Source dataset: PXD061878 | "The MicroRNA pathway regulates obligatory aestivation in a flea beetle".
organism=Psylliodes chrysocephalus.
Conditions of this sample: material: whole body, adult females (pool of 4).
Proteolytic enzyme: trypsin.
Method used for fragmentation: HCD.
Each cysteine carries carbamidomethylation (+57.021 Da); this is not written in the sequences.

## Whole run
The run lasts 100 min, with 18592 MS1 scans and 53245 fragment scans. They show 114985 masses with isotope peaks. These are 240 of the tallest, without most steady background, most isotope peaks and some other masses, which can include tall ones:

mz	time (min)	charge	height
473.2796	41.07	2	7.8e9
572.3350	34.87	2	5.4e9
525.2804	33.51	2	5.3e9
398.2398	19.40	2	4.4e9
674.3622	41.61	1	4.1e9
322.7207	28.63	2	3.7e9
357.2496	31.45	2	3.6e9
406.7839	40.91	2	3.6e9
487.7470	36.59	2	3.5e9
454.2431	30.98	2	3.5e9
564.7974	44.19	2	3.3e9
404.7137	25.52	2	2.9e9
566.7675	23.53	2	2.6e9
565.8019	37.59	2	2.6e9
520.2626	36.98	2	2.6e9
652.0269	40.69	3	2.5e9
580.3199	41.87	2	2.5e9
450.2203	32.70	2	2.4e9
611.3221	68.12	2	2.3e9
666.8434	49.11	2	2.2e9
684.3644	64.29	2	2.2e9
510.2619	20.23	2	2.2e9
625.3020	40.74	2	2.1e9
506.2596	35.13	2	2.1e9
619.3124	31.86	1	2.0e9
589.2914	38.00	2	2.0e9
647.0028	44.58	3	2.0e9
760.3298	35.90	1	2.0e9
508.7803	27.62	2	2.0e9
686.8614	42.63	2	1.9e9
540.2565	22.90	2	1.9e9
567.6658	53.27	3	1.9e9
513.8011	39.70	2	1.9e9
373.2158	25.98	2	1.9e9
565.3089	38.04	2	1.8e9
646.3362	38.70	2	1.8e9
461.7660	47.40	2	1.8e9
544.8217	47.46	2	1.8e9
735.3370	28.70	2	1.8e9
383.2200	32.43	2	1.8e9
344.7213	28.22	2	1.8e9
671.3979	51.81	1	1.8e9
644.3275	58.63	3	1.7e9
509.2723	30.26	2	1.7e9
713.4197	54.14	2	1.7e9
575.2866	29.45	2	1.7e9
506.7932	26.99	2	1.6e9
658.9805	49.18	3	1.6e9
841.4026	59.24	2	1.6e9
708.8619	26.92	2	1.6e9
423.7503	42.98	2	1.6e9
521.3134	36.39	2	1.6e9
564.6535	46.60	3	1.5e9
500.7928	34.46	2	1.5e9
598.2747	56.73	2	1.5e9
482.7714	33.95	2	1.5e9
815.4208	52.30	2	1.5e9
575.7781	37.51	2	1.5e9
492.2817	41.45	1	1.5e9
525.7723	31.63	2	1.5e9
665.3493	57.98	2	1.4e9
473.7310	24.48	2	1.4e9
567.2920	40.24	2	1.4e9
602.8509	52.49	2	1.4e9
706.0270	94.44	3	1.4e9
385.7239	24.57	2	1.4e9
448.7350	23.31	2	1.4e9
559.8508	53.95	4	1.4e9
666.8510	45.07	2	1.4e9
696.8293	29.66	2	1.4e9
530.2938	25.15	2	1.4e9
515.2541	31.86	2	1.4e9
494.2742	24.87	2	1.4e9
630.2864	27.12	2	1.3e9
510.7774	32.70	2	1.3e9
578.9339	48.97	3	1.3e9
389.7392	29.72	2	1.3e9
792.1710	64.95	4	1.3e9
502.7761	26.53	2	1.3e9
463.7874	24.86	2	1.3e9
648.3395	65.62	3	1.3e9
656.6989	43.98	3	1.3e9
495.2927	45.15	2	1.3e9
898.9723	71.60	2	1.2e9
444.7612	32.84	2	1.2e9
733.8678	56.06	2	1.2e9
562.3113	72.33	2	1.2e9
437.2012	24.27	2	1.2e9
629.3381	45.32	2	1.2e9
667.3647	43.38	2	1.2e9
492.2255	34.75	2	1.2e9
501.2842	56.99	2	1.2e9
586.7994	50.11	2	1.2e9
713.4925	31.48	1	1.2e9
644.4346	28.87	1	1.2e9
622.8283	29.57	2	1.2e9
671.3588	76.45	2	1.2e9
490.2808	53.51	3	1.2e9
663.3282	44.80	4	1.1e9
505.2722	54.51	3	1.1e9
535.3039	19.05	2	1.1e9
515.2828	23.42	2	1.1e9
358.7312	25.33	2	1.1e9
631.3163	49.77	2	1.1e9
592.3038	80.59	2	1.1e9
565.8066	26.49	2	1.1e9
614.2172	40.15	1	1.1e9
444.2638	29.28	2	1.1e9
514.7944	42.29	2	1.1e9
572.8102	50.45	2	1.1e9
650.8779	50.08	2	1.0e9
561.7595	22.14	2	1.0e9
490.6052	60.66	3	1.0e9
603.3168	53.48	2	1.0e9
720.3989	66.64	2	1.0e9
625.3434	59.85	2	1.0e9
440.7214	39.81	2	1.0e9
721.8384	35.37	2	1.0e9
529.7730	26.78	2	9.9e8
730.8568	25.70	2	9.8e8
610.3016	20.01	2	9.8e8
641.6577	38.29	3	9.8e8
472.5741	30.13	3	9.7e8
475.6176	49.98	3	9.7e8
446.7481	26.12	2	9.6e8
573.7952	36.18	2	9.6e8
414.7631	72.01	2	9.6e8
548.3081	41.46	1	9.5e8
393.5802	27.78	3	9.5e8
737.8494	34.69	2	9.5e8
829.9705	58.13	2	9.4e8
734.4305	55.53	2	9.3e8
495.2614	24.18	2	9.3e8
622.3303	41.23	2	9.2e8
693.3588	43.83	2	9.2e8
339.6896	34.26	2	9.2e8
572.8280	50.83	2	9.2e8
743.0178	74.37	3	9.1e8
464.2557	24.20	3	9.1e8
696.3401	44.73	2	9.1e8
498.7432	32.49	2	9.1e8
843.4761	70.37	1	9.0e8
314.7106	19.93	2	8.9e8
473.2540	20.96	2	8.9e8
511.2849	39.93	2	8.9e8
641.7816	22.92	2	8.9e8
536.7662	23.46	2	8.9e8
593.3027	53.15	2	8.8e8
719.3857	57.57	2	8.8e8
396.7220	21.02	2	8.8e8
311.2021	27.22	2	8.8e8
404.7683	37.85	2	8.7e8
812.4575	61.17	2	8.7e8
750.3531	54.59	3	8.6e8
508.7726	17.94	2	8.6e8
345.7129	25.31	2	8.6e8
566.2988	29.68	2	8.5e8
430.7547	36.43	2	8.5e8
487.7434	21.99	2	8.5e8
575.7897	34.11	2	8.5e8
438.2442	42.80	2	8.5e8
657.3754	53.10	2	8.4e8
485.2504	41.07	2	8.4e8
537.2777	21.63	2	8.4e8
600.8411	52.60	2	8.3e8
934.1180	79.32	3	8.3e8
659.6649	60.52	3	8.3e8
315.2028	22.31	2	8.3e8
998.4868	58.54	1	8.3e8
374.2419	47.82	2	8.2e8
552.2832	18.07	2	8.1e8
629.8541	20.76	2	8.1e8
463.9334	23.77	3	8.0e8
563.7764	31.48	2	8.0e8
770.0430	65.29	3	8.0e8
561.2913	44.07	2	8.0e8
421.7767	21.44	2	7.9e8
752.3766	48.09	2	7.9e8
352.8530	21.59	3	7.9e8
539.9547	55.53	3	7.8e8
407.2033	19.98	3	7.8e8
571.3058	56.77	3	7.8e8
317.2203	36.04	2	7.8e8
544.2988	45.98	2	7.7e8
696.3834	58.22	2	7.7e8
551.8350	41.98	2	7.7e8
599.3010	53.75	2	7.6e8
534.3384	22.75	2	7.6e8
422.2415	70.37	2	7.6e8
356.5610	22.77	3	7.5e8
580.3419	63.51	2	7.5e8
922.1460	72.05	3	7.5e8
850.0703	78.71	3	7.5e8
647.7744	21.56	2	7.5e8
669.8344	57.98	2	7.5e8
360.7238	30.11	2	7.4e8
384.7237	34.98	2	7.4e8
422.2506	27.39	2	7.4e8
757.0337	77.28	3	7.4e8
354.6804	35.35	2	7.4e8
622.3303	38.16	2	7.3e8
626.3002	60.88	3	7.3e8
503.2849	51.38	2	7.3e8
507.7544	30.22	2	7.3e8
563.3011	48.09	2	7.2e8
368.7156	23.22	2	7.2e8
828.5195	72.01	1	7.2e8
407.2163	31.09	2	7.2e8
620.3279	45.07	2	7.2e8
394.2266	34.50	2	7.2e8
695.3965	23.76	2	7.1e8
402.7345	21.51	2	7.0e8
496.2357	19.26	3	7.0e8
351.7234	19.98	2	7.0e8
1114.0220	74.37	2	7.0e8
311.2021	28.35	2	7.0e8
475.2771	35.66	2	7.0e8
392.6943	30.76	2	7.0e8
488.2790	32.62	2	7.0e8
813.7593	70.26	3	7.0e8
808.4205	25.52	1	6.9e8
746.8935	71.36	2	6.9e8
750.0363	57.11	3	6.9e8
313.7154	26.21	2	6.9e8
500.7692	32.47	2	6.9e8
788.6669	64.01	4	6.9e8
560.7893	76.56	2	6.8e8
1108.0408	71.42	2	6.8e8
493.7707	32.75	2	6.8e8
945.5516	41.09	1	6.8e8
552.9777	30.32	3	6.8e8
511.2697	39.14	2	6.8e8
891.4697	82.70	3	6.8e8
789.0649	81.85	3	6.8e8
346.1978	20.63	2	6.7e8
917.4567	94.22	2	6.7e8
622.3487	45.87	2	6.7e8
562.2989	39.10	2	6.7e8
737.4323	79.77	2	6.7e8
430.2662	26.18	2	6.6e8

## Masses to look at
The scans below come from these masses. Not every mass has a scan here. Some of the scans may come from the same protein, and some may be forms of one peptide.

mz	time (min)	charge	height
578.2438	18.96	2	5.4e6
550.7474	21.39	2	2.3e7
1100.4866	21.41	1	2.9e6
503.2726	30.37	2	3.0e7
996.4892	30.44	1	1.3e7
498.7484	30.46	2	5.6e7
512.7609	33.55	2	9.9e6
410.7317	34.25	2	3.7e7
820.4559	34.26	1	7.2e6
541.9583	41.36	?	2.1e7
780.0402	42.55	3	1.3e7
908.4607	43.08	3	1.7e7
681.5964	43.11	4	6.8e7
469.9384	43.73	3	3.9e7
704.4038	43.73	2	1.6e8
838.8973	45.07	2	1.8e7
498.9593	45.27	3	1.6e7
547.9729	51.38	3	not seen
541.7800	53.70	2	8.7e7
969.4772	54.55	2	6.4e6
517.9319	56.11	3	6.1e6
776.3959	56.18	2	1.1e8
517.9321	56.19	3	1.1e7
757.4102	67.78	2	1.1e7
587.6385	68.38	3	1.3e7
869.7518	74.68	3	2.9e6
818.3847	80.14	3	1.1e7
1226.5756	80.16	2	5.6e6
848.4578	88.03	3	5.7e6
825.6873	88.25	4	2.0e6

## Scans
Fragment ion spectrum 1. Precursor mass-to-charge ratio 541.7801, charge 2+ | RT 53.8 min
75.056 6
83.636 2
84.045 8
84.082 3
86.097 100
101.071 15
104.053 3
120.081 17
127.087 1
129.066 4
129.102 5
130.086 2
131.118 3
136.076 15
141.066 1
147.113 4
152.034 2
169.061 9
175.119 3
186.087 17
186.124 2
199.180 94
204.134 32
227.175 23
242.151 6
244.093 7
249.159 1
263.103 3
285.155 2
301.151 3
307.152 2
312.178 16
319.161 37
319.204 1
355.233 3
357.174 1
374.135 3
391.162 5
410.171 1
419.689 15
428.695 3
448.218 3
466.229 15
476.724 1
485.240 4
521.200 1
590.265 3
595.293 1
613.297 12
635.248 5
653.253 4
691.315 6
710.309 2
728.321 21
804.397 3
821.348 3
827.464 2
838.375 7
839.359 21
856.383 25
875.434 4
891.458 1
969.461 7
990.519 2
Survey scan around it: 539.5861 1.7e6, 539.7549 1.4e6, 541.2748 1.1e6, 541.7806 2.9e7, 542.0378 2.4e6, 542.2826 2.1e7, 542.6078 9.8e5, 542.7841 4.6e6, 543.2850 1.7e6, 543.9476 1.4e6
Peak identities: none
Proposed sequence: unidentified

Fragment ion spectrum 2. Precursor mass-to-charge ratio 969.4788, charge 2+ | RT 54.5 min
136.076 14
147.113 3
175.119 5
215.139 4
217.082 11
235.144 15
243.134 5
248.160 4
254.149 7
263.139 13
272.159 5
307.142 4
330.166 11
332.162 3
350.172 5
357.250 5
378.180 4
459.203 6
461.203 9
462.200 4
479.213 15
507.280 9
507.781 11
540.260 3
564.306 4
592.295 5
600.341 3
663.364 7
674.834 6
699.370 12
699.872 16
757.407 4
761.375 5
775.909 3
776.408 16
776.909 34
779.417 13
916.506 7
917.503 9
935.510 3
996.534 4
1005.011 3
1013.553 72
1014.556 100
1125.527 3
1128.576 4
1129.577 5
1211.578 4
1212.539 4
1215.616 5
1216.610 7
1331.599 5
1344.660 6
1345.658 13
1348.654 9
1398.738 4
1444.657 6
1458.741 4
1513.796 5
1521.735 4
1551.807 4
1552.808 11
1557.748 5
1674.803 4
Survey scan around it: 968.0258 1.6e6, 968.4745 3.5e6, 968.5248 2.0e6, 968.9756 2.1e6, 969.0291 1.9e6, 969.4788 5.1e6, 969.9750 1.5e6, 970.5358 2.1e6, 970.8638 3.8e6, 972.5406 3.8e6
Peak identities: 1014.556 = y(9) 13C, 1013.553 = y(9), 235.144 = a(2), 479.213 = b(4), 136.076 = imm. Y, 263.139 = b(2), 1345.658 = y(12) 13C, 507.781 = y(9)^2 13C, 330.166 = internal-SEI, 461.203 = b(4)-18, 917.503 = y(8) 13C, 507.280 = y(9)^2, 1216.610 = y(11) 13C, 916.506 = y(8), 663.364 = y(5), 254.149 = internal-PGV, 1344.660 = y(12), 1215.616 = y(11), 350.172 = b(3), 592.295 = b(5), 1129.577 = y(10) 13C, 175.119 = y(1), 996.534 = y(9)-17, 564.306 = a(5), 1128.576 = y(10), 332.162 = b(3)-18
Proposed sequence: YVSEIESDPPGVFNNLR picked at isotope +2 (confidence 99%)

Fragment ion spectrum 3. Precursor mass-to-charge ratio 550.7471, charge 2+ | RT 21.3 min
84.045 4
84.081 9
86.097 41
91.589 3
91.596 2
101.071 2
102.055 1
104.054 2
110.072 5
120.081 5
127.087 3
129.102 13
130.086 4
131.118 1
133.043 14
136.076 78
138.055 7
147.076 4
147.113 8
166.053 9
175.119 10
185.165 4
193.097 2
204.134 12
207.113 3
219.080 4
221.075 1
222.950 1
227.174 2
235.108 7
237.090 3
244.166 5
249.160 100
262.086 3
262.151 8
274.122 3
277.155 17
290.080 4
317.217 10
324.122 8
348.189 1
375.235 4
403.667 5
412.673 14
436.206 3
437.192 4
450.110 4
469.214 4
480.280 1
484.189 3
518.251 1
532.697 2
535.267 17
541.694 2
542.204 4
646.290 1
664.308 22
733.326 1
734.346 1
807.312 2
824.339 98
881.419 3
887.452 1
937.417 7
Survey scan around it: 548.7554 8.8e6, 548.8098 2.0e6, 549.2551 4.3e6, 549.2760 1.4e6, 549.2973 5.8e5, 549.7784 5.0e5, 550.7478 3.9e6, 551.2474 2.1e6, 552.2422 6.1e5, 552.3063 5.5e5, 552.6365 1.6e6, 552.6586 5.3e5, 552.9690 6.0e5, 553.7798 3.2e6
Peak identities: 249.160 = a(2), 824.339 = y(6), 136.076 = imm. Y, 86.097 = imm. L/I, 664.308 = y(5), 277.155 = b(2), 535.267 = y(4), 412.673 = y(6)^2, 133.043 = imm. C(cam), 175.119 = y(1), 262.151 = y(2), 937.417 = y(7), 403.667 = y(6)-18^2, 290.080 = internal-CE, 450.110 = internal-CEC, 469.214 = y(7)^2, 84.045 = imm. E-18, 375.235 = y(3), 274.122 = internal-IC, 262.086 = internal-CE-28, 807.312 = y(6)-17, 102.055 = imm. E
Proposed sequence: YICECISR (confidence 99%)

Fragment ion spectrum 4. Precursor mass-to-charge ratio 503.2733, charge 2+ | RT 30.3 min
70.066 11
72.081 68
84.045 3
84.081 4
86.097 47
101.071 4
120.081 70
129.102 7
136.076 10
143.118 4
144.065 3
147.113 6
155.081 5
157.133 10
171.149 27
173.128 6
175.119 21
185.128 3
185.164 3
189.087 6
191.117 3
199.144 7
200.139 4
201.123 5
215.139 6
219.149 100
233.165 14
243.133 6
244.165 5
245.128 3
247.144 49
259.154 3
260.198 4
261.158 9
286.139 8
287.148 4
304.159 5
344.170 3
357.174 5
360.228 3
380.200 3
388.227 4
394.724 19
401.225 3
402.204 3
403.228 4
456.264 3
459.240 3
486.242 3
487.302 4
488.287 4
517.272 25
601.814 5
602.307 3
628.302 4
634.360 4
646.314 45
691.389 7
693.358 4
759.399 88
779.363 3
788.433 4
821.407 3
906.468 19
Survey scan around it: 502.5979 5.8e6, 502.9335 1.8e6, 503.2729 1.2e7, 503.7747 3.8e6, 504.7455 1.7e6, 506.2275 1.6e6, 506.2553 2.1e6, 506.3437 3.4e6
Peak identities: 219.149 = a(2), 759.399 = y(6), 120.081 = imm. F, 72.081 = imm. V, 247.144 = b(2), 86.097 = imm. L/I, 646.314 = y(5), 517.272 = y(4), 175.119 = y(1), 906.468 = y(7), 233.165 = internal-FL-28, 261.158 = internal-FL, 243.133 = internal-LE, 215.139 = internal-LE-28, 304.159 = y(2), 357.174 = internal-LEN, 403.228 = y(3), 628.302 = y(5)-18, 360.228 = b(3), 84.045 = imm. E-18, 380.200 = y(6)^2
Proposed sequence: VFLENVER (confidence 99%)

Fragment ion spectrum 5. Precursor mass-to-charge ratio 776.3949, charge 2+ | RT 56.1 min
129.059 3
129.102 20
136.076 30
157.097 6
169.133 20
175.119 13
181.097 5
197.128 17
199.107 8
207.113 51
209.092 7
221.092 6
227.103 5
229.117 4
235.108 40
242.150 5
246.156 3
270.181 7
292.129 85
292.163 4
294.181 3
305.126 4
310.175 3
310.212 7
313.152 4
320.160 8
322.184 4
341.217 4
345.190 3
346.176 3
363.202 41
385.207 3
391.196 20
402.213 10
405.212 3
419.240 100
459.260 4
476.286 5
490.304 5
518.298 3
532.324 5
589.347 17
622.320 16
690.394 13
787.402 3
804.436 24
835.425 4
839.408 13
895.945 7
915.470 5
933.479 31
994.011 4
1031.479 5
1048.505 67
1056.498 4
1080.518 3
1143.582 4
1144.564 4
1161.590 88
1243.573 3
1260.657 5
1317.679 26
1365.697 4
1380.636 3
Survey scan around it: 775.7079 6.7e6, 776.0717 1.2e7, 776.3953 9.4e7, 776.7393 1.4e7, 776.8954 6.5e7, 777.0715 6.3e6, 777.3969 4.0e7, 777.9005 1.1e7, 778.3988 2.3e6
Peak identities: 419.240 = y(3), 1161.590 = y(10), 292.129 = b(3), 1048.505 = y(9), 207.113 = a(2), 363.202 = a(4), 235.108 = b(2), 933.479 = y(8), 136.076 = imm. Y, 1317.679 = y(12), 804.436 = y(7), 129.102 = internal-GV-28, 391.196 = b(4), 589.347 = y(5), 622.320 = y(11)-17^2, 690.394 = y(6), 175.119 = y(1), 402.213 = y(3)-17, 320.160 = internal-YGV, 270.181 = internal-GVL, 157.097 = internal-GV, 221.092 = internal-YG, 532.324 = y(4), 1260.657 = y(11), 915.470 = y(8)-18, 1031.479 = y(9)-17, 1144.564 = y(10)-17, 229.117 = internal-LD, 1143.582 = y(10)-18, 322.184 = y(2), 787.402 = y(7)-17, 385.207 = internal-GVLD
Proposed sequence: AYGVLDENTGIPFR (confidence 99%)

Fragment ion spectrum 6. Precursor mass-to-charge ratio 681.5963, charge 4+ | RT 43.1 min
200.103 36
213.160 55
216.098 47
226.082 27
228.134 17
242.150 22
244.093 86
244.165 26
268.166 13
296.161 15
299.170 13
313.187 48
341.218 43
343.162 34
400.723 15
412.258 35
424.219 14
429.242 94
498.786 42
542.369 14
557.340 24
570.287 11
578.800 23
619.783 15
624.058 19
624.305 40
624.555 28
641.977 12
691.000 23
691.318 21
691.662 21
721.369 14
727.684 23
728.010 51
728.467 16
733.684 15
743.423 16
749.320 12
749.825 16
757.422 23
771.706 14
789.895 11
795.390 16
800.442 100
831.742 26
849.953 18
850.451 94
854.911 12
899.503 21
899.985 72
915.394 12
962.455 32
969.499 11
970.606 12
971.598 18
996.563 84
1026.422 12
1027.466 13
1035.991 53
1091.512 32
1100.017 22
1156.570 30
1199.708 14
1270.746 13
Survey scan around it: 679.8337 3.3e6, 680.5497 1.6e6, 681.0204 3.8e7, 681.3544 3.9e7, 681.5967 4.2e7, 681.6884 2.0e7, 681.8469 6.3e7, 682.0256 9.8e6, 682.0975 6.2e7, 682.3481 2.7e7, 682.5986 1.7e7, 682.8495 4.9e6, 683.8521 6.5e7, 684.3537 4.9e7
Peak identities: 800.442 = y(7), 429.242 = y(4), 996.563 = y(9), 213.160 = b(2), 1035.991 = y(18)^2, 313.187 = internal-QAI, 341.218 = b(3), 498.786 = y(9)^2, 200.103 = internal-QA, 412.258 = b(4), 962.455 = b(17)^2, 1091.512 = y(19)-17^2, 557.340 = y(5), 691.000 = y(18)^3, 578.800 = y(10)^2, 242.150 = internal-IQ, 1100.017 = y(19)^2, 899.503 = y(8), 228.134 = internal-VQ, 743.423 = y(6), 400.723 = y(7)^2, 733.684 = y(19)^3, 721.369 = y(13)^2, 1027.466 = y(18)-17^2, 299.170 = internal-VQA, 641.977 = y(17)^3, 570.287 = y(10)-17^2, 789.895 = y(14)^2
Proposed sequence: LVQAIQFTDEHGEVCPVGWKPGQK (confidence 99%)

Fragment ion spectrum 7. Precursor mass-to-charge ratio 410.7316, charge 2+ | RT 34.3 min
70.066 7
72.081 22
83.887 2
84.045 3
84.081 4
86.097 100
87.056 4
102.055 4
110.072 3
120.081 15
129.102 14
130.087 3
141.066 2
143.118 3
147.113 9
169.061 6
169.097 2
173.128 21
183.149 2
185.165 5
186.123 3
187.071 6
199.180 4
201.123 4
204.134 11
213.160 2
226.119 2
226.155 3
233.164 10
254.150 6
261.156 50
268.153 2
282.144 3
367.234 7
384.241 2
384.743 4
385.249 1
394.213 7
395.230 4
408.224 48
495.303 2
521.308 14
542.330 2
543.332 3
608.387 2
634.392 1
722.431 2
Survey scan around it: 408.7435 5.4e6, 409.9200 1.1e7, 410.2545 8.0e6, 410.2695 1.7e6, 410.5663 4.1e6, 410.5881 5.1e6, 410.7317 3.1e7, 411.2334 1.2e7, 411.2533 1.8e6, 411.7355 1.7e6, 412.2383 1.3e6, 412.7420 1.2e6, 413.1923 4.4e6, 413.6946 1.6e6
Peak identities: 86.097 = imm. L/I, 261.156 = y(3), 408.224 = y(4), 120.081 = imm. F, 129.102 = y(1)-18, 521.308 = y(5), 204.134 = y(2), 147.113 = y(1), 187.071 = b(2), 169.061 = b(2)-18, 102.055 = a(1), 395.230 = b(4)-18, 84.081 = imm. K-17, 130.087 = y(1)-17, 282.144 = b(3)-18, 186.123 = y(2)-18, 84.045 = imm. E-18, 634.392 = y(6)
Proposed sequence: EGLLFGGK (confidence 99%)

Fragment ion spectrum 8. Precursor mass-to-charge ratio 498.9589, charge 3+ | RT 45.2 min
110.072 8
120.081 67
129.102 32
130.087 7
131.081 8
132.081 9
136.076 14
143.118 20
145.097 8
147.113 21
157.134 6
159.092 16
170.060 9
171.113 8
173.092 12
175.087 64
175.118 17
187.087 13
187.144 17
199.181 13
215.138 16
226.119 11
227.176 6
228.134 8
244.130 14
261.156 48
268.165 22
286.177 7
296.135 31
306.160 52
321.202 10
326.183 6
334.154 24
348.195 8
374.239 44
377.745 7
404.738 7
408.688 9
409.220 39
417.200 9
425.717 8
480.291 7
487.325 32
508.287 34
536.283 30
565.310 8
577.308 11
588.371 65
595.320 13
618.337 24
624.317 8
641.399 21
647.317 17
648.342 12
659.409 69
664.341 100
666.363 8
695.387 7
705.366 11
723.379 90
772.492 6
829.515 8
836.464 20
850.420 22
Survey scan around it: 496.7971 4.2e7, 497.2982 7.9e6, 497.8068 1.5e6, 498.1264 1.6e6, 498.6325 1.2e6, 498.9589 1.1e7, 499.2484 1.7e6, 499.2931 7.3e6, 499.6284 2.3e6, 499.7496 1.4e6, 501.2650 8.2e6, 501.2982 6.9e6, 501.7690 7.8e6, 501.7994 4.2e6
Peak identities: 723.379 = b(8), 659.409 = y(6), 588.371 = y(5), 261.156 = y(2), 374.239 = y(3), 409.220 = b(4), 508.287 = b(5), 129.102 = y(1)-18, 487.325 = y(4), 296.135 = b(3), 641.399 = y(6)-18, 147.113 = y(1), 836.464 = b(9), 143.118 = internal-GL-28, 187.144 = internal-TL-28, 215.138 = internal-TL, 244.130 = y(2)-17, 595.320 = b(6), 199.181 = internal-LL-28, 648.342 = b(7)-18, 173.092 = internal-AT, 705.366 = b(8)-18, 577.308 = b(6)-18, 321.202 = y(6)-18^2, 666.363 = b(7), 110.072 = imm. H, 829.515 = y(8), 131.081 = y(2)^2, 228.134 = internal-LN, 145.097 = internal-AT-28, 171.113 = internal-GL, 377.745 = y(7)-18^2, 286.177 = y(5)-17^2, 695.387 = a(8), 130.087 = y(1)-17, 480.291 = a(5), 227.176 = internal-LL, 772.492 = y(7)
Proposed sequence: SAHLVSAGLATLLNK (confidence 99%)

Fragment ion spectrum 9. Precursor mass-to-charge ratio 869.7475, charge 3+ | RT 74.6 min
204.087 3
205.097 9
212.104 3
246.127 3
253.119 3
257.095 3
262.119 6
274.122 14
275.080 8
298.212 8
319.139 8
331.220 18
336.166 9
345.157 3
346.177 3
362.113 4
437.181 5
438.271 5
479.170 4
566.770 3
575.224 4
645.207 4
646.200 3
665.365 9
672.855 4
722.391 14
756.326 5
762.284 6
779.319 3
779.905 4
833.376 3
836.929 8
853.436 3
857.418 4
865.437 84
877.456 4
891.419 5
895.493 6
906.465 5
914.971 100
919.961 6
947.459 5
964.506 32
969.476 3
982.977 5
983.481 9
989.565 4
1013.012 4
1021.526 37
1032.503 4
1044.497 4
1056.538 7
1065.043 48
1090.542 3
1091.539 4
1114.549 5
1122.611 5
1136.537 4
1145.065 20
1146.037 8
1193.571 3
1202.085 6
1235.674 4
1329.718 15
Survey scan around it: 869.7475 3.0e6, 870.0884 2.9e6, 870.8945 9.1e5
Peak identities: 914.971 = y(16)^2, 865.437 = y(15)^2, 1065.043 = y(19)^2, 1021.526 = y(18)^2, 964.506 = y(17)^2, 1145.065 = y(20)^2, 331.220 = y(2), 722.391 = y(12)^2, 205.097 = b(2), 319.139 = b(3), 836.929 = y(14)^2, 275.080 = internal-NC, 1056.538 = y(19)-17^2, 262.119 = internal-FN, 762.284 = b(7)-17, 1202.085 = y(21)^2, 906.465 = y(16)-17^2, 1013.012 = y(18)-17^2, 1136.537 = y(20)-17^2, 479.170 = b(4), 779.905 = y(13)^2, 672.855 = y(11)^2, 362.113 = internal-NCS, 1193.571 = y(21)-17^2, 779.319 = b(7)
Proposed sequence: GFNCSNVVGNDVVQMLNEAIDRR (confidence 90%)

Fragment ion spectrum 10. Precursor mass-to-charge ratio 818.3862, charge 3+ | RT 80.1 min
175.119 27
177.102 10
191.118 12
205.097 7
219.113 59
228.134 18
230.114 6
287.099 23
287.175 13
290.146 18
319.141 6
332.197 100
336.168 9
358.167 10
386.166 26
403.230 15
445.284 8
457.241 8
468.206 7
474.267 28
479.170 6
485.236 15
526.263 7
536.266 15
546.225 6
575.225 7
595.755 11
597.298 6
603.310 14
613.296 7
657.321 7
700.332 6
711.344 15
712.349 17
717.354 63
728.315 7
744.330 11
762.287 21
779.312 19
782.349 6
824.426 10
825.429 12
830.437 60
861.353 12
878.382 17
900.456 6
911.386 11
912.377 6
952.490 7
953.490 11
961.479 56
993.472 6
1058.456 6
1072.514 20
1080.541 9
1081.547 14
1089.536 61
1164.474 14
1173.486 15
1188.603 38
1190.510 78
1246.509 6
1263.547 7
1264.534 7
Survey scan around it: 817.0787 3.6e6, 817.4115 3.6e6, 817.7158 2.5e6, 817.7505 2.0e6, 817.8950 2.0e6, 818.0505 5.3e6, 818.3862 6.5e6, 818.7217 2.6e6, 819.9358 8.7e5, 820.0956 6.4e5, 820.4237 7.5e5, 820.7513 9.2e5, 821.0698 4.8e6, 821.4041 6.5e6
Peak identities: 717.354 = y(6), 1089.536 = y(9), 830.437 = y(7), 961.479 = y(8), 1188.603 = y(10), 474.267 = y(4), 175.119 = y(1), 386.166 = internal-VGND, 287.099 = internal-GND, 762.287 = b(7)-17, 1072.514 = y(9)-17, 779.312 = b(7), 228.134 = internal-VQ, 290.146 = y(2), 878.382 = b(8), 403.230 = y(3), 536.266 = y(9)-18^2, 1164.474 = b(11), 603.310 = y(5), 861.353 = b(8)-17, 177.102 = a(2), 457.241 = y(4)-17, 1263.547 = b(12), 205.097 = b(2), 700.332 = y(6)-17, 479.170 = b(4), 319.141 = b(3), 1246.509 = b(12)-17
Proposed sequence: GFNCSNVVGNDVVQMLNEAIDR picked at isotope +2 (confidence 99%)

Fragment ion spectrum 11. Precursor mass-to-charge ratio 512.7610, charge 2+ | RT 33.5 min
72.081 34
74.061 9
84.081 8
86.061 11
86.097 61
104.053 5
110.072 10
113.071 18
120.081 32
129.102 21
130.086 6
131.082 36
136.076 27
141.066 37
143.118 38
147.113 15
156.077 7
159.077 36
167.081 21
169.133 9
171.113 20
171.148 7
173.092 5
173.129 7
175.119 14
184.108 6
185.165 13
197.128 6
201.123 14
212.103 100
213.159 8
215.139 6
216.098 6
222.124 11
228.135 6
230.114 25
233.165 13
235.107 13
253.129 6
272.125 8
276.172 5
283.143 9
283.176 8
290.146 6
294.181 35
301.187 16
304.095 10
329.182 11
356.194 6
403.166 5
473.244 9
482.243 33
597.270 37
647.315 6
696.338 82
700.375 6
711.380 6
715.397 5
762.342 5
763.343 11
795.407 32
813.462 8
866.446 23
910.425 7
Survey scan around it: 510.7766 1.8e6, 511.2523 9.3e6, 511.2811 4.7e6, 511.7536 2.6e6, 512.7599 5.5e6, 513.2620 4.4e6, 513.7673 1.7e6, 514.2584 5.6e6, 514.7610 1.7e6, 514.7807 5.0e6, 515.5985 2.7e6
Peak identities: 212.103 = b(3)-18, 696.338 = y(6), 143.118 = internal-AV-28, 141.066 = b(2)-18, 597.270 = y(5), 159.077 = b(2), 131.082 = a(2), 294.181 = y(2), 72.081 = imm. V, 482.243 = y(4), 120.081 = imm. F, 795.407 = y(7), 230.114 = b(3), 866.446 = y(8), 129.102 = y(1)-18, 171.113 = internal-AV, 301.187 = a(4), 147.113 = y(1), 329.182 = b(4), 304.095 = internal-N(deam)GM, 74.061 = imm. T, 84.081 = imm. K-17, 272.125 = internal-VN(deam)G, 130.086 = y(1)-17, 173.092 = internal-TA, 276.172 = y(2)-18, 403.166 = internal-VN(deam)GM, 104.053 = imm. M
Proposed sequence: GTAVVN(deam)GMFK (confidence 99%)

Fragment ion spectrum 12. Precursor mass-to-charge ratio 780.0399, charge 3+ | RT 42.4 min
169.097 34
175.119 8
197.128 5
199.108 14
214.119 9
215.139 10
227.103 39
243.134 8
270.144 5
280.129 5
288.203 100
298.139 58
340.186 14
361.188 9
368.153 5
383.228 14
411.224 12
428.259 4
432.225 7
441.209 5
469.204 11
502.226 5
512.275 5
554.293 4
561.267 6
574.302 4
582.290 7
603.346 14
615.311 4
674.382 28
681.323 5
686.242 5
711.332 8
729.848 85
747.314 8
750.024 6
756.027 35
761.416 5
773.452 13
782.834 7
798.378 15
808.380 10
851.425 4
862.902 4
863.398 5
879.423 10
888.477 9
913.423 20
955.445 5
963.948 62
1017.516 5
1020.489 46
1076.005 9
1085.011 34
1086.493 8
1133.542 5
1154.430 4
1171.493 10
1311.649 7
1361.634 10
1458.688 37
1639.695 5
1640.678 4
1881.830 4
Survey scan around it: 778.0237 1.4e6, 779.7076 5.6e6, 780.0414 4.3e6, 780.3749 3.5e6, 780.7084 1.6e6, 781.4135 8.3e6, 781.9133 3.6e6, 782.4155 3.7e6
Peak identities: 288.203 = y(2), 729.848 = y(13)^2, 963.948 = y(17)^2, 298.139 = b(3), 1020.489 = y(18)^2, 227.103 = internal-PE, 1458.688 = y(13), 756.027 = y(20)^3, 1085.011 = y(19)^2, 169.097 = b(2), 674.382 = y(6), 913.423 = y(16)^2, 798.378 = y(14)^2, 383.228 = a(4), 199.108 = internal-PE-28, 340.186 = internal-PEI, 603.346 = y(5), 773.452 = y(7), 411.224 = b(4), 469.204 = internal-TTEH, 1361.634 = y(12), 215.139 = internal-IT, 879.423 = b(8), 1076.005 = y(19)-18^2, 888.477 = y(8), 243.134 = internal-EI, 175.119 = y(1), 782.834 = b(14)^2, 280.129 = b(3)-18, 863.398 = y(15)^2 13C, 681.323 = y(12)^2, 1133.542 = y(20)^2, 512.275 = b(5), 1017.516 = y(9), 686.242 = internal-PPSCED, 197.128 = internal-IT-18, 270.144 = a(3), 851.425 = a(8), 862.902 = y(15)^2
Proposed sequence: APEITTEHPPSCEDVASLDIR picked at isotope +1 (confidence 99%)

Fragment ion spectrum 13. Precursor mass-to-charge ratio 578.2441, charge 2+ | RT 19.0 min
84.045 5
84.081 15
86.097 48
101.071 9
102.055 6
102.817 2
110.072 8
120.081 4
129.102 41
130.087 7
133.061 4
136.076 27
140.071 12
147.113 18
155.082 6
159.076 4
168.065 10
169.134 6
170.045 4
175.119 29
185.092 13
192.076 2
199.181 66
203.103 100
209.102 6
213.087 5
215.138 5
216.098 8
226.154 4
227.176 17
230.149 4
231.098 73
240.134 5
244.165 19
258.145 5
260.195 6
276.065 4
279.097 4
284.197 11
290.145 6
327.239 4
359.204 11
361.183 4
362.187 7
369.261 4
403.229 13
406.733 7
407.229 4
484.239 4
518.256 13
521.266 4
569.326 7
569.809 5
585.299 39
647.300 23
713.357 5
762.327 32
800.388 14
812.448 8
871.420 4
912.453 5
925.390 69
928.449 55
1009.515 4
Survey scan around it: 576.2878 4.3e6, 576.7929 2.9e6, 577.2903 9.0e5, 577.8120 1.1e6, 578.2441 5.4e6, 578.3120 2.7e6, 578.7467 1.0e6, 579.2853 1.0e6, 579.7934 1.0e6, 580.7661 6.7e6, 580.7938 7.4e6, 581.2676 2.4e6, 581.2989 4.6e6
Peak identities: 203.103 = a(2), 231.098 = b(2), 925.390 = y(7), 86.097 = imm. L/I, 762.327 = y(6), 175.119 = y(1), 136.076 = imm. Y, 647.300 = y(5), 518.256 = y(4), 403.229 = y(3), 290.145 = y(2), 102.055 = imm. E, 213.087 = b(2)-18, 84.045 = imm. E-18, 279.097 = internal-YD
Proposed sequence: TEYDEDIDR (confidence 99%)

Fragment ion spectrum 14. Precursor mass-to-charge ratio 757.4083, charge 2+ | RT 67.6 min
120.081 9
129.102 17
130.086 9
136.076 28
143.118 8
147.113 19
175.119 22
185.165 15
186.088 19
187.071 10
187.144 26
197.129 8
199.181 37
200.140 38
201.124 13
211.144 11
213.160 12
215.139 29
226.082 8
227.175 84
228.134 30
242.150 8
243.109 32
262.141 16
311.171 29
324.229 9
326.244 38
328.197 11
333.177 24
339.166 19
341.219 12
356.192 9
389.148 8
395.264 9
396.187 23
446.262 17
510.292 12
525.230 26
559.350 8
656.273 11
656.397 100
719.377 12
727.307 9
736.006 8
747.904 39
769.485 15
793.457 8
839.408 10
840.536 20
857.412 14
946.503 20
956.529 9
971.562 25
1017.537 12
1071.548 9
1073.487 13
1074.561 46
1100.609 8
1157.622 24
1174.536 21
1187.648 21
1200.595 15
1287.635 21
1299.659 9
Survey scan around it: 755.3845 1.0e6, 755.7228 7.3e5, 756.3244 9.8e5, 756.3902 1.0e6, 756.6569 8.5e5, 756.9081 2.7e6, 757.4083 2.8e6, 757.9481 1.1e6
Peak identities: 656.397 = y(6), 747.904 = parent-18^2, 243.109 = b(3), 228.134 = internal-GGL, 525.230 = b(6)-17, 971.562 = y(9), 333.177 = y(3), 1157.622 = y(11), 396.187 = b(5)-17, 339.166 = b(4)-17, 186.088 = b(2), 147.113 = y(1), 446.262 = y(4), 129.102 = y(1)-18, 262.141 = y(2), 769.485 = y(7), 857.412 = b(9), 510.292 = internal-PLLAD, 656.273 = b(7)-17, 328.197 = a(4), 839.408 = b(9)-18, 356.192 = b(4), 727.307 = b(8)-17, 324.229 = internal-IPL, 395.264 = internal-AIPL, 130.086 = y(1)-17, 1100.609 = y(10), 389.148 = internal-GEMA, 559.350 = y(5), 226.082 = b(3)-17
Proposed sequence: QGGLGEMAIPLLADK picked at isotope +1 (confidence 99%)

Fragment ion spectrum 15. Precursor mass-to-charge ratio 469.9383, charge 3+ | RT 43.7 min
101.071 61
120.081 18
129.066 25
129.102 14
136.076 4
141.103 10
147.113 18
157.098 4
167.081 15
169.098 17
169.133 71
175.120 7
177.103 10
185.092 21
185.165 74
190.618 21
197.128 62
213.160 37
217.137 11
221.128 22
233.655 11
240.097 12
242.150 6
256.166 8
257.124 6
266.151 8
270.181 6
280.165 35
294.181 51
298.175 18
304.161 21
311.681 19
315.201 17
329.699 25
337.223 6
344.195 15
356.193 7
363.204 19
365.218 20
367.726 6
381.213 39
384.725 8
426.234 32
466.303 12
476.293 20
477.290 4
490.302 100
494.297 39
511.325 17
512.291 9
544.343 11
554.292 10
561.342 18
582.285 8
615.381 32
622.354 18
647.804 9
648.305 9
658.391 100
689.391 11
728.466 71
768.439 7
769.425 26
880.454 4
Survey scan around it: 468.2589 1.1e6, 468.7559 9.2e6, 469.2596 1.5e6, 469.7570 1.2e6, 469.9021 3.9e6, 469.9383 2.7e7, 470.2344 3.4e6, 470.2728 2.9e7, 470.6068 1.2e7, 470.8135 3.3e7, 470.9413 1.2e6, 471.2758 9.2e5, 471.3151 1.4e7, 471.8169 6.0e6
Peak identities: 490.302 = y(4), 658.391 = y(6), 169.133 = a(2), 197.128 = b(2), 101.071 = imm. Q, 294.181 = b(3), 381.213 = b(4), 494.297 = b(5), 280.165 = internal-PSL-18, 426.234 = internal-PSLQ, 769.425 = y(7)-17, 329.699 = y(6)^2, 185.092 = internal-PS, 365.218 = internal-PAPV, 363.204 = b(4)-18, 120.081 = imm. F, 561.342 = y(5), 622.354 = b(6), 147.113 = y(1), 298.175 = internal-PSL, 169.098 = internal-PA, 167.081 = internal-PS-18, 344.195 = internal-PVF, 129.102 = y(1)-18, 466.303 = a(5), 141.103 = internal-PA-28, 554.292 = internal-PSLQQ, 266.151 = internal-PAP, 242.150 = internal-LQ, 257.124 = internal-QQ, 157.098 = internal-PS-28
Proposed sequence: PVPSLQQPAPVFK (confidence 99%)

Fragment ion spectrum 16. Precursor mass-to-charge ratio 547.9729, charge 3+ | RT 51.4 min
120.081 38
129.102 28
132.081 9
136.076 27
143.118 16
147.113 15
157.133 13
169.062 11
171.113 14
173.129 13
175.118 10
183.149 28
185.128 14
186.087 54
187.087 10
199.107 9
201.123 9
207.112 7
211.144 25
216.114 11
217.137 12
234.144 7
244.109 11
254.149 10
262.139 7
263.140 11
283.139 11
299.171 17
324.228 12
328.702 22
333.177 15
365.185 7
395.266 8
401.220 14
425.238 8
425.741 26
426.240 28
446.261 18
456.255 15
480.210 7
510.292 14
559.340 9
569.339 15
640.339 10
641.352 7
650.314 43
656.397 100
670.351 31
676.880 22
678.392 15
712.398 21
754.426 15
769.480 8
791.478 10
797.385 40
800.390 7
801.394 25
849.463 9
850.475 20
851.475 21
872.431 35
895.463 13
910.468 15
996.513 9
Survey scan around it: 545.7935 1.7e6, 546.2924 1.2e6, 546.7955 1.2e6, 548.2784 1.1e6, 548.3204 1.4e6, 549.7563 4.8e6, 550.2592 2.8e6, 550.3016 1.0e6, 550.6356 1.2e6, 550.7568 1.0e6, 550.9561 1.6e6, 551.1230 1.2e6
Peak identities: 656.397 = y(6), 120.081 = b(2)-18^2, 872.431 = b(9), 670.351 = b(7), 129.102 = y(1)-18, 801.394 = b(8), 328.702 = y(6)^2, 446.261 = y(4), 147.113 = y(1), 333.177 = y(3), 510.292 = internal-PLLAD, 324.228 = internal-IPL, 559.340 = y(5), 769.480 = y(7), 395.266 = internal-AIPL, 262.139 = y(2)
Proposed sequence: KQGGLGEMAIPLLADK picked at isotope +1 (confidence 99%)

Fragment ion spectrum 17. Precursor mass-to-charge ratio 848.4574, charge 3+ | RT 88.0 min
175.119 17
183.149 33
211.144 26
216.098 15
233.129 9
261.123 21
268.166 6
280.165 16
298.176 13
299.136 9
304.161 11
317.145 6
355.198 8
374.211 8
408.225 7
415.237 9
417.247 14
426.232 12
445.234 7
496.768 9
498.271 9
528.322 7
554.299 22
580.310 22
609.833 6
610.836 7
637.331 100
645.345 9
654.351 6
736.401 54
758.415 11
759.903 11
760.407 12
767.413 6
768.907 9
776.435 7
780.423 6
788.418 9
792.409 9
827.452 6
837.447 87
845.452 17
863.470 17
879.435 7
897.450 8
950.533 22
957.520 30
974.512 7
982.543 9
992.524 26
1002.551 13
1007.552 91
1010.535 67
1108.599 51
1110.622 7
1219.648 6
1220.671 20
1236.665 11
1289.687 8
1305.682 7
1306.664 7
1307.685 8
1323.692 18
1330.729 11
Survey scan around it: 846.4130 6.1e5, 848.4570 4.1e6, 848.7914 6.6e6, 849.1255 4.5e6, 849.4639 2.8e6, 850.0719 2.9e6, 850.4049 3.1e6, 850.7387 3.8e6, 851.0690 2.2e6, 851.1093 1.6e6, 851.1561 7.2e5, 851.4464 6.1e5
Peak identities: 637.331 = y(5), 1007.552 = y(9), 837.447 = y(7), 1010.535 = b(9), 736.401 = y(6), 1108.599 = y(10), 183.149 = a(2), 211.144 = b(2), 992.524 = b(9)-18, 950.533 = y(8), 580.310 = y(4), 1220.671 = b(11), 1323.692 = y(12), 175.119 = y(1), 863.470 = b(8), 845.452 = b(8)-18, 280.165 = internal-PLS-18, 216.098 = internal-SQ, 417.247 = y(3), 298.176 = internal-PLS, 426.232 = internal-PLSQ, 1236.665 = y(11), 304.161 = y(2), 982.543 = a(9), 415.237 = internal-PLGF, 299.136 = internal-SQT-18, 1289.687 = b(12)-18, 528.322 = b(5), 1305.682 = y(12)-18, 776.435 = b(7), 1306.664 = y(12)-17, 268.166 = internal-PLG, 317.145 = internal-SQT, 767.413 = y(14)^2, 609.833 = y(11)-18^2
Proposed sequence: LPLGFTFSFPLSQTGLTVGYLER (confidence 98%)

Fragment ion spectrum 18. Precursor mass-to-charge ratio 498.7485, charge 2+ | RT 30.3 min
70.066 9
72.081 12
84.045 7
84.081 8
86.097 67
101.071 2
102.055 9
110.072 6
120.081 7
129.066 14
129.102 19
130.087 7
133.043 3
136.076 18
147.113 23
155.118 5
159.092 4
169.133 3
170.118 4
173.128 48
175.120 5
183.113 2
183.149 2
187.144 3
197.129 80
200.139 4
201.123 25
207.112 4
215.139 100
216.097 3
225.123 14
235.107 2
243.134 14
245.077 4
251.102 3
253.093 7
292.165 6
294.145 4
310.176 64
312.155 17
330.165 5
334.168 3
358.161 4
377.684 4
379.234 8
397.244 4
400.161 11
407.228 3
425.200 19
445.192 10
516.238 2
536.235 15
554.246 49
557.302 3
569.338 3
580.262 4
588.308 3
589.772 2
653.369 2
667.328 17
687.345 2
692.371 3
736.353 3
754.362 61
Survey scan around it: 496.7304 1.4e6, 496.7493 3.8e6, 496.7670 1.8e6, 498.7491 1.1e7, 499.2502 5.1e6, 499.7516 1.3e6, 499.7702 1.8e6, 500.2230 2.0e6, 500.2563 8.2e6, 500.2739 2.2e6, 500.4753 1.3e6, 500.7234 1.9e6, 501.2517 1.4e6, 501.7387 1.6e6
Peak identities: 215.139 = a(2), 86.097 = imm. L/I, 310.176 = y(2), 754.362 = y(6), 554.246 = y(4), 173.128 = internal-IS-28, 201.123 = internal-IS, 147.113 = y(1), 425.200 = y(3), 129.102 = y(1)-18, 136.076 = imm. Y, 312.155 = b(3)-18, 667.328 = y(5), 536.235 = y(4)-18, 225.123 = b(2)-18, 243.134 = b(2), 445.192 = internal-SLED, 102.055 = a(1), 84.081 = imm. K-17, 84.045 = imm. E-18, 130.087 = y(1)-17, 292.165 = y(2)-18, 330.165 = b(3), 358.161 = internal-LED, 245.077 = internal-ED, 377.684 = y(6)^2, 736.353 = y(6)-18, 334.168 = y(5)^2, 183.113 = internal-IS-18
Proposed sequence: EISLEDYK (confidence 99%)

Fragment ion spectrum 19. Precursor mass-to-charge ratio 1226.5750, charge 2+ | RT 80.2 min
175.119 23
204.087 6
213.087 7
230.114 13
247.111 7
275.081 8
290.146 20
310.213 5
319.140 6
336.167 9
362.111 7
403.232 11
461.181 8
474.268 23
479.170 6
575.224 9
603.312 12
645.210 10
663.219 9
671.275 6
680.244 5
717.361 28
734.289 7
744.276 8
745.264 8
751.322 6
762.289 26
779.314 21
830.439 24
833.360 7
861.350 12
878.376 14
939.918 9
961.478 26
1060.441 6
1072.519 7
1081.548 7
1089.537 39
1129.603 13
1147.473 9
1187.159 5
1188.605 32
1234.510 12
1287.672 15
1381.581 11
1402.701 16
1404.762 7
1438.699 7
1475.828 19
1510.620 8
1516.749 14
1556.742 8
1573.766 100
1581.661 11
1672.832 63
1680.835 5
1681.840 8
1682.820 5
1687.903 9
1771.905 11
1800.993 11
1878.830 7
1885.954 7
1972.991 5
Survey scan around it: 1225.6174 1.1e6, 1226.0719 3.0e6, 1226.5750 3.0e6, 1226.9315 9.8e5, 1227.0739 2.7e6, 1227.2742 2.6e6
Peak identities: 1573.766 = y(14), 1672.832 = y(15), 1089.537 = y(9), 1188.605 = y(10), 717.361 = y(6), 762.289 = b(7)-17, 961.478 = y(8), 830.439 = y(7), 474.268 = y(4), 175.119 = y(1), 779.314 = b(7), 290.146 = y(2), 1402.701 = y(12), 1287.672 = y(11), 878.376 = b(8), 1516.749 = y(13), 603.312 = y(5), 861.350 = b(8)-17, 403.232 = y(3), 1771.905 = y(16), 663.219 = b(6)-17, 275.081 = internal-NC, 1556.742 = y(14)-17, 461.181 = internal-CSNV, 1885.954 = y(17), 1072.519 = y(9)-17, 362.111 = internal-NCS, 479.170 = b(4), 319.140 = b(3), 751.322 = a(7), 680.244 = b(6), 1972.991 = y(18)
Proposed sequence: GFNCSNVVGNDVVQMLNEAIDR picked at isotope +1 (confidence 99%)

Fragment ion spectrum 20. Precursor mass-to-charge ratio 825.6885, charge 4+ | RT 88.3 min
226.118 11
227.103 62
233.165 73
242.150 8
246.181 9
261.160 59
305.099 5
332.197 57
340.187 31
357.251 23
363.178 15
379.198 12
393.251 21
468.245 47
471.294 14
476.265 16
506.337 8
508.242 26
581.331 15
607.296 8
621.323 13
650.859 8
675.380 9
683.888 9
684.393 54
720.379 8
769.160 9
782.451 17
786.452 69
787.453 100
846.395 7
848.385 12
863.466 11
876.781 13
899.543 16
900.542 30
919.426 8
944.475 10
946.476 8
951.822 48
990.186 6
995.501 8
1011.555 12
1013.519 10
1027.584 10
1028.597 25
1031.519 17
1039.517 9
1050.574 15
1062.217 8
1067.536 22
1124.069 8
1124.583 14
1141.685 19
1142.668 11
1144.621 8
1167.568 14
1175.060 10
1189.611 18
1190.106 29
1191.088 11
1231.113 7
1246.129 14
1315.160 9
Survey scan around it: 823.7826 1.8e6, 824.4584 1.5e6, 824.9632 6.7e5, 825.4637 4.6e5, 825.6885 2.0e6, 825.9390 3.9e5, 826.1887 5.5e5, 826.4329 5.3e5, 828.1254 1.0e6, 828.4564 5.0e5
Peak identities: 233.165 = a(2), 261.160 = b(2), 332.197 = b(3), 951.822 = y(25)^3, 1190.106 = y(21)^2 13C, 1067.536 = y(19)^2, 393.251 = y(3), 1189.611 = y(21)^2, 476.265 = internal-IPQH, 363.178 = internal-PQH, 1050.574 = y(9), 1124.583 = b(20)^2, 1246.129 = y(22)^2, 876.781 = y(23)^3, 246.181 = y(2), 1124.069 = y(20)^2, 995.501 = y(17)^2, 1062.217 = y(28)^3, 650.859 = y(11)^2, 506.337 = y(4)
Proposed sequence: IFAIPQHIMLGSGEQLFDHIAECLAIFVK picked at isotope +2 (confidence 99%)

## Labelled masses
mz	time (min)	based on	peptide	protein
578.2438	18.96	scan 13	TEYDEDIDR	Phosphotransferase (A0A9P0GGU0)
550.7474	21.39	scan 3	YICECISR	Phosphotransferase (A0A9P0GGU0)
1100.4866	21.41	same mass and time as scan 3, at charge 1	YICECISR	Phosphotransferase (A0A9P0GGU0)
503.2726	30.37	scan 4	VFLENVER	Phosphotransferase (A0A9P0GGU0)
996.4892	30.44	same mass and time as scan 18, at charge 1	EISLEDYK	thioredoxin-dependent peroxiredoxin (A0A9P0D3R7)
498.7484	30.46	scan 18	EISLEDYK	thioredoxin-dependent peroxiredoxin (A0A9P0D3R7)
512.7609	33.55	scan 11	GTAVVN(deam)GMFK	thioredoxin-dependent peroxiredoxin (A0A9P0D3R7)
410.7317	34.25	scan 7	EGLLFGGK	Phosphotransferase (A0A9P0GGU0)
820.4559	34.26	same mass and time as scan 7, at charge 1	EGLLFGGK	Phosphotransferase (A0A9P0GGU0)
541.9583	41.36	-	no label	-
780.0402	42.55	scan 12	APEITTEHPPSCEDVASLDIR picked at isotope +1	Phosphotransferase (A0A9P0GGU0)
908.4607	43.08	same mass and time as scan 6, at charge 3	LVQAIQFTDEHGEVCPVGWKPGQK	thioredoxin-dependent peroxiredoxin (A0A9P0D3R7)
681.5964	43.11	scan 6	LVQAIQFTDEHGEVCPVGWKPGQK	thioredoxin-dependent peroxiredoxin (A0A9P0D3R7)
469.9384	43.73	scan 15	PVPSLQQPAPVFK	thioredoxin-dependent peroxiredoxin (A0A9P0D3R7)
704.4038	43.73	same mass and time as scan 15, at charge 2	PVPSLQQPAPVFK	thioredoxin-dependent peroxiredoxin (A0A9P0D3R7)
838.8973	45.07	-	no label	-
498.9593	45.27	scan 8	SAHLVSAGLATLLNK	Phosphotransferase (A0A9P0GGU0)
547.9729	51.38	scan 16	KQGGLGEMAIPLLADK picked at isotope +1	thioredoxin-dependent peroxiredoxin (A0A9P0D3R7)
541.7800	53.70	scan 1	no label	-
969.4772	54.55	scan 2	YVSEIESDPPGVFNNLR picked at isotope +2	Phosphotransferase (A0A9P0GGU0)
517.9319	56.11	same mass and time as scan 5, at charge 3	AYGVLDENTGIPFR	thioredoxin-dependent peroxiredoxin (A0A9P0D3R7)
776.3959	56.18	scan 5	AYGVLDENTGIPFR	thioredoxin-dependent peroxiredoxin (A0A9P0D3R7)
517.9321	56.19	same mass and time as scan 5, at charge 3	AYGVLDENTGIPFR	thioredoxin-dependent peroxiredoxin (A0A9P0D3R7)
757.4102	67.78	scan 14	QGGLGEMAIPLLADK picked at isotope +1	thioredoxin-dependent peroxiredoxin (A0A9P0D3R7)
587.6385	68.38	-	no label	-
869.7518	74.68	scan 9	GFNCSNVVGNDVVQMLNEAIDRR	Phosphotransferase (A0A9P0GGU0)
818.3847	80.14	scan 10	GFNCSNVVGNDVVQMLNEAIDR picked at isotope +2	Phosphotransferase (A0A9P0GGU0)
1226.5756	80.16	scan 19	GFNCSNVVGNDVVQMLNEAIDR picked at isotope +1	Phosphotransferase (A0A9P0GGU0)
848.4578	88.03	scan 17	LPLGFTFSFPLSQTGLTVGYLER	Phosphotransferase (A0A9P0GGU0)
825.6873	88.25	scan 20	IFAIPQHIMLGSGEQLFDHIAECLAIFVK picked at isotope +2	Phosphotransferase (A0A9P0GGU0)

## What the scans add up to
- Scans 2, 3, 4, 7, 8, 9, 10, 12, 13, 17, 19 and 20: 11 peptides of Phosphotransferase (PSYICH_LOCUS10601, A0A9P0GGU0). These scans cover residues 2-22, 41-48, 107-135, 144-166, 170-192, 274-282, 315-322, 337-353, 374-381 and 383-397 of its 466 residues.
- Scans 5, 6, 11, 14, 15, 16 and 18: 7 peptides of thioredoxin-dependent peroxiredoxin (PSYICH_LOCUS10592, A0A9P0D3R7). These scans cover residues 2-32, 90-105, 112-125 and 156-179 of its 196 residues.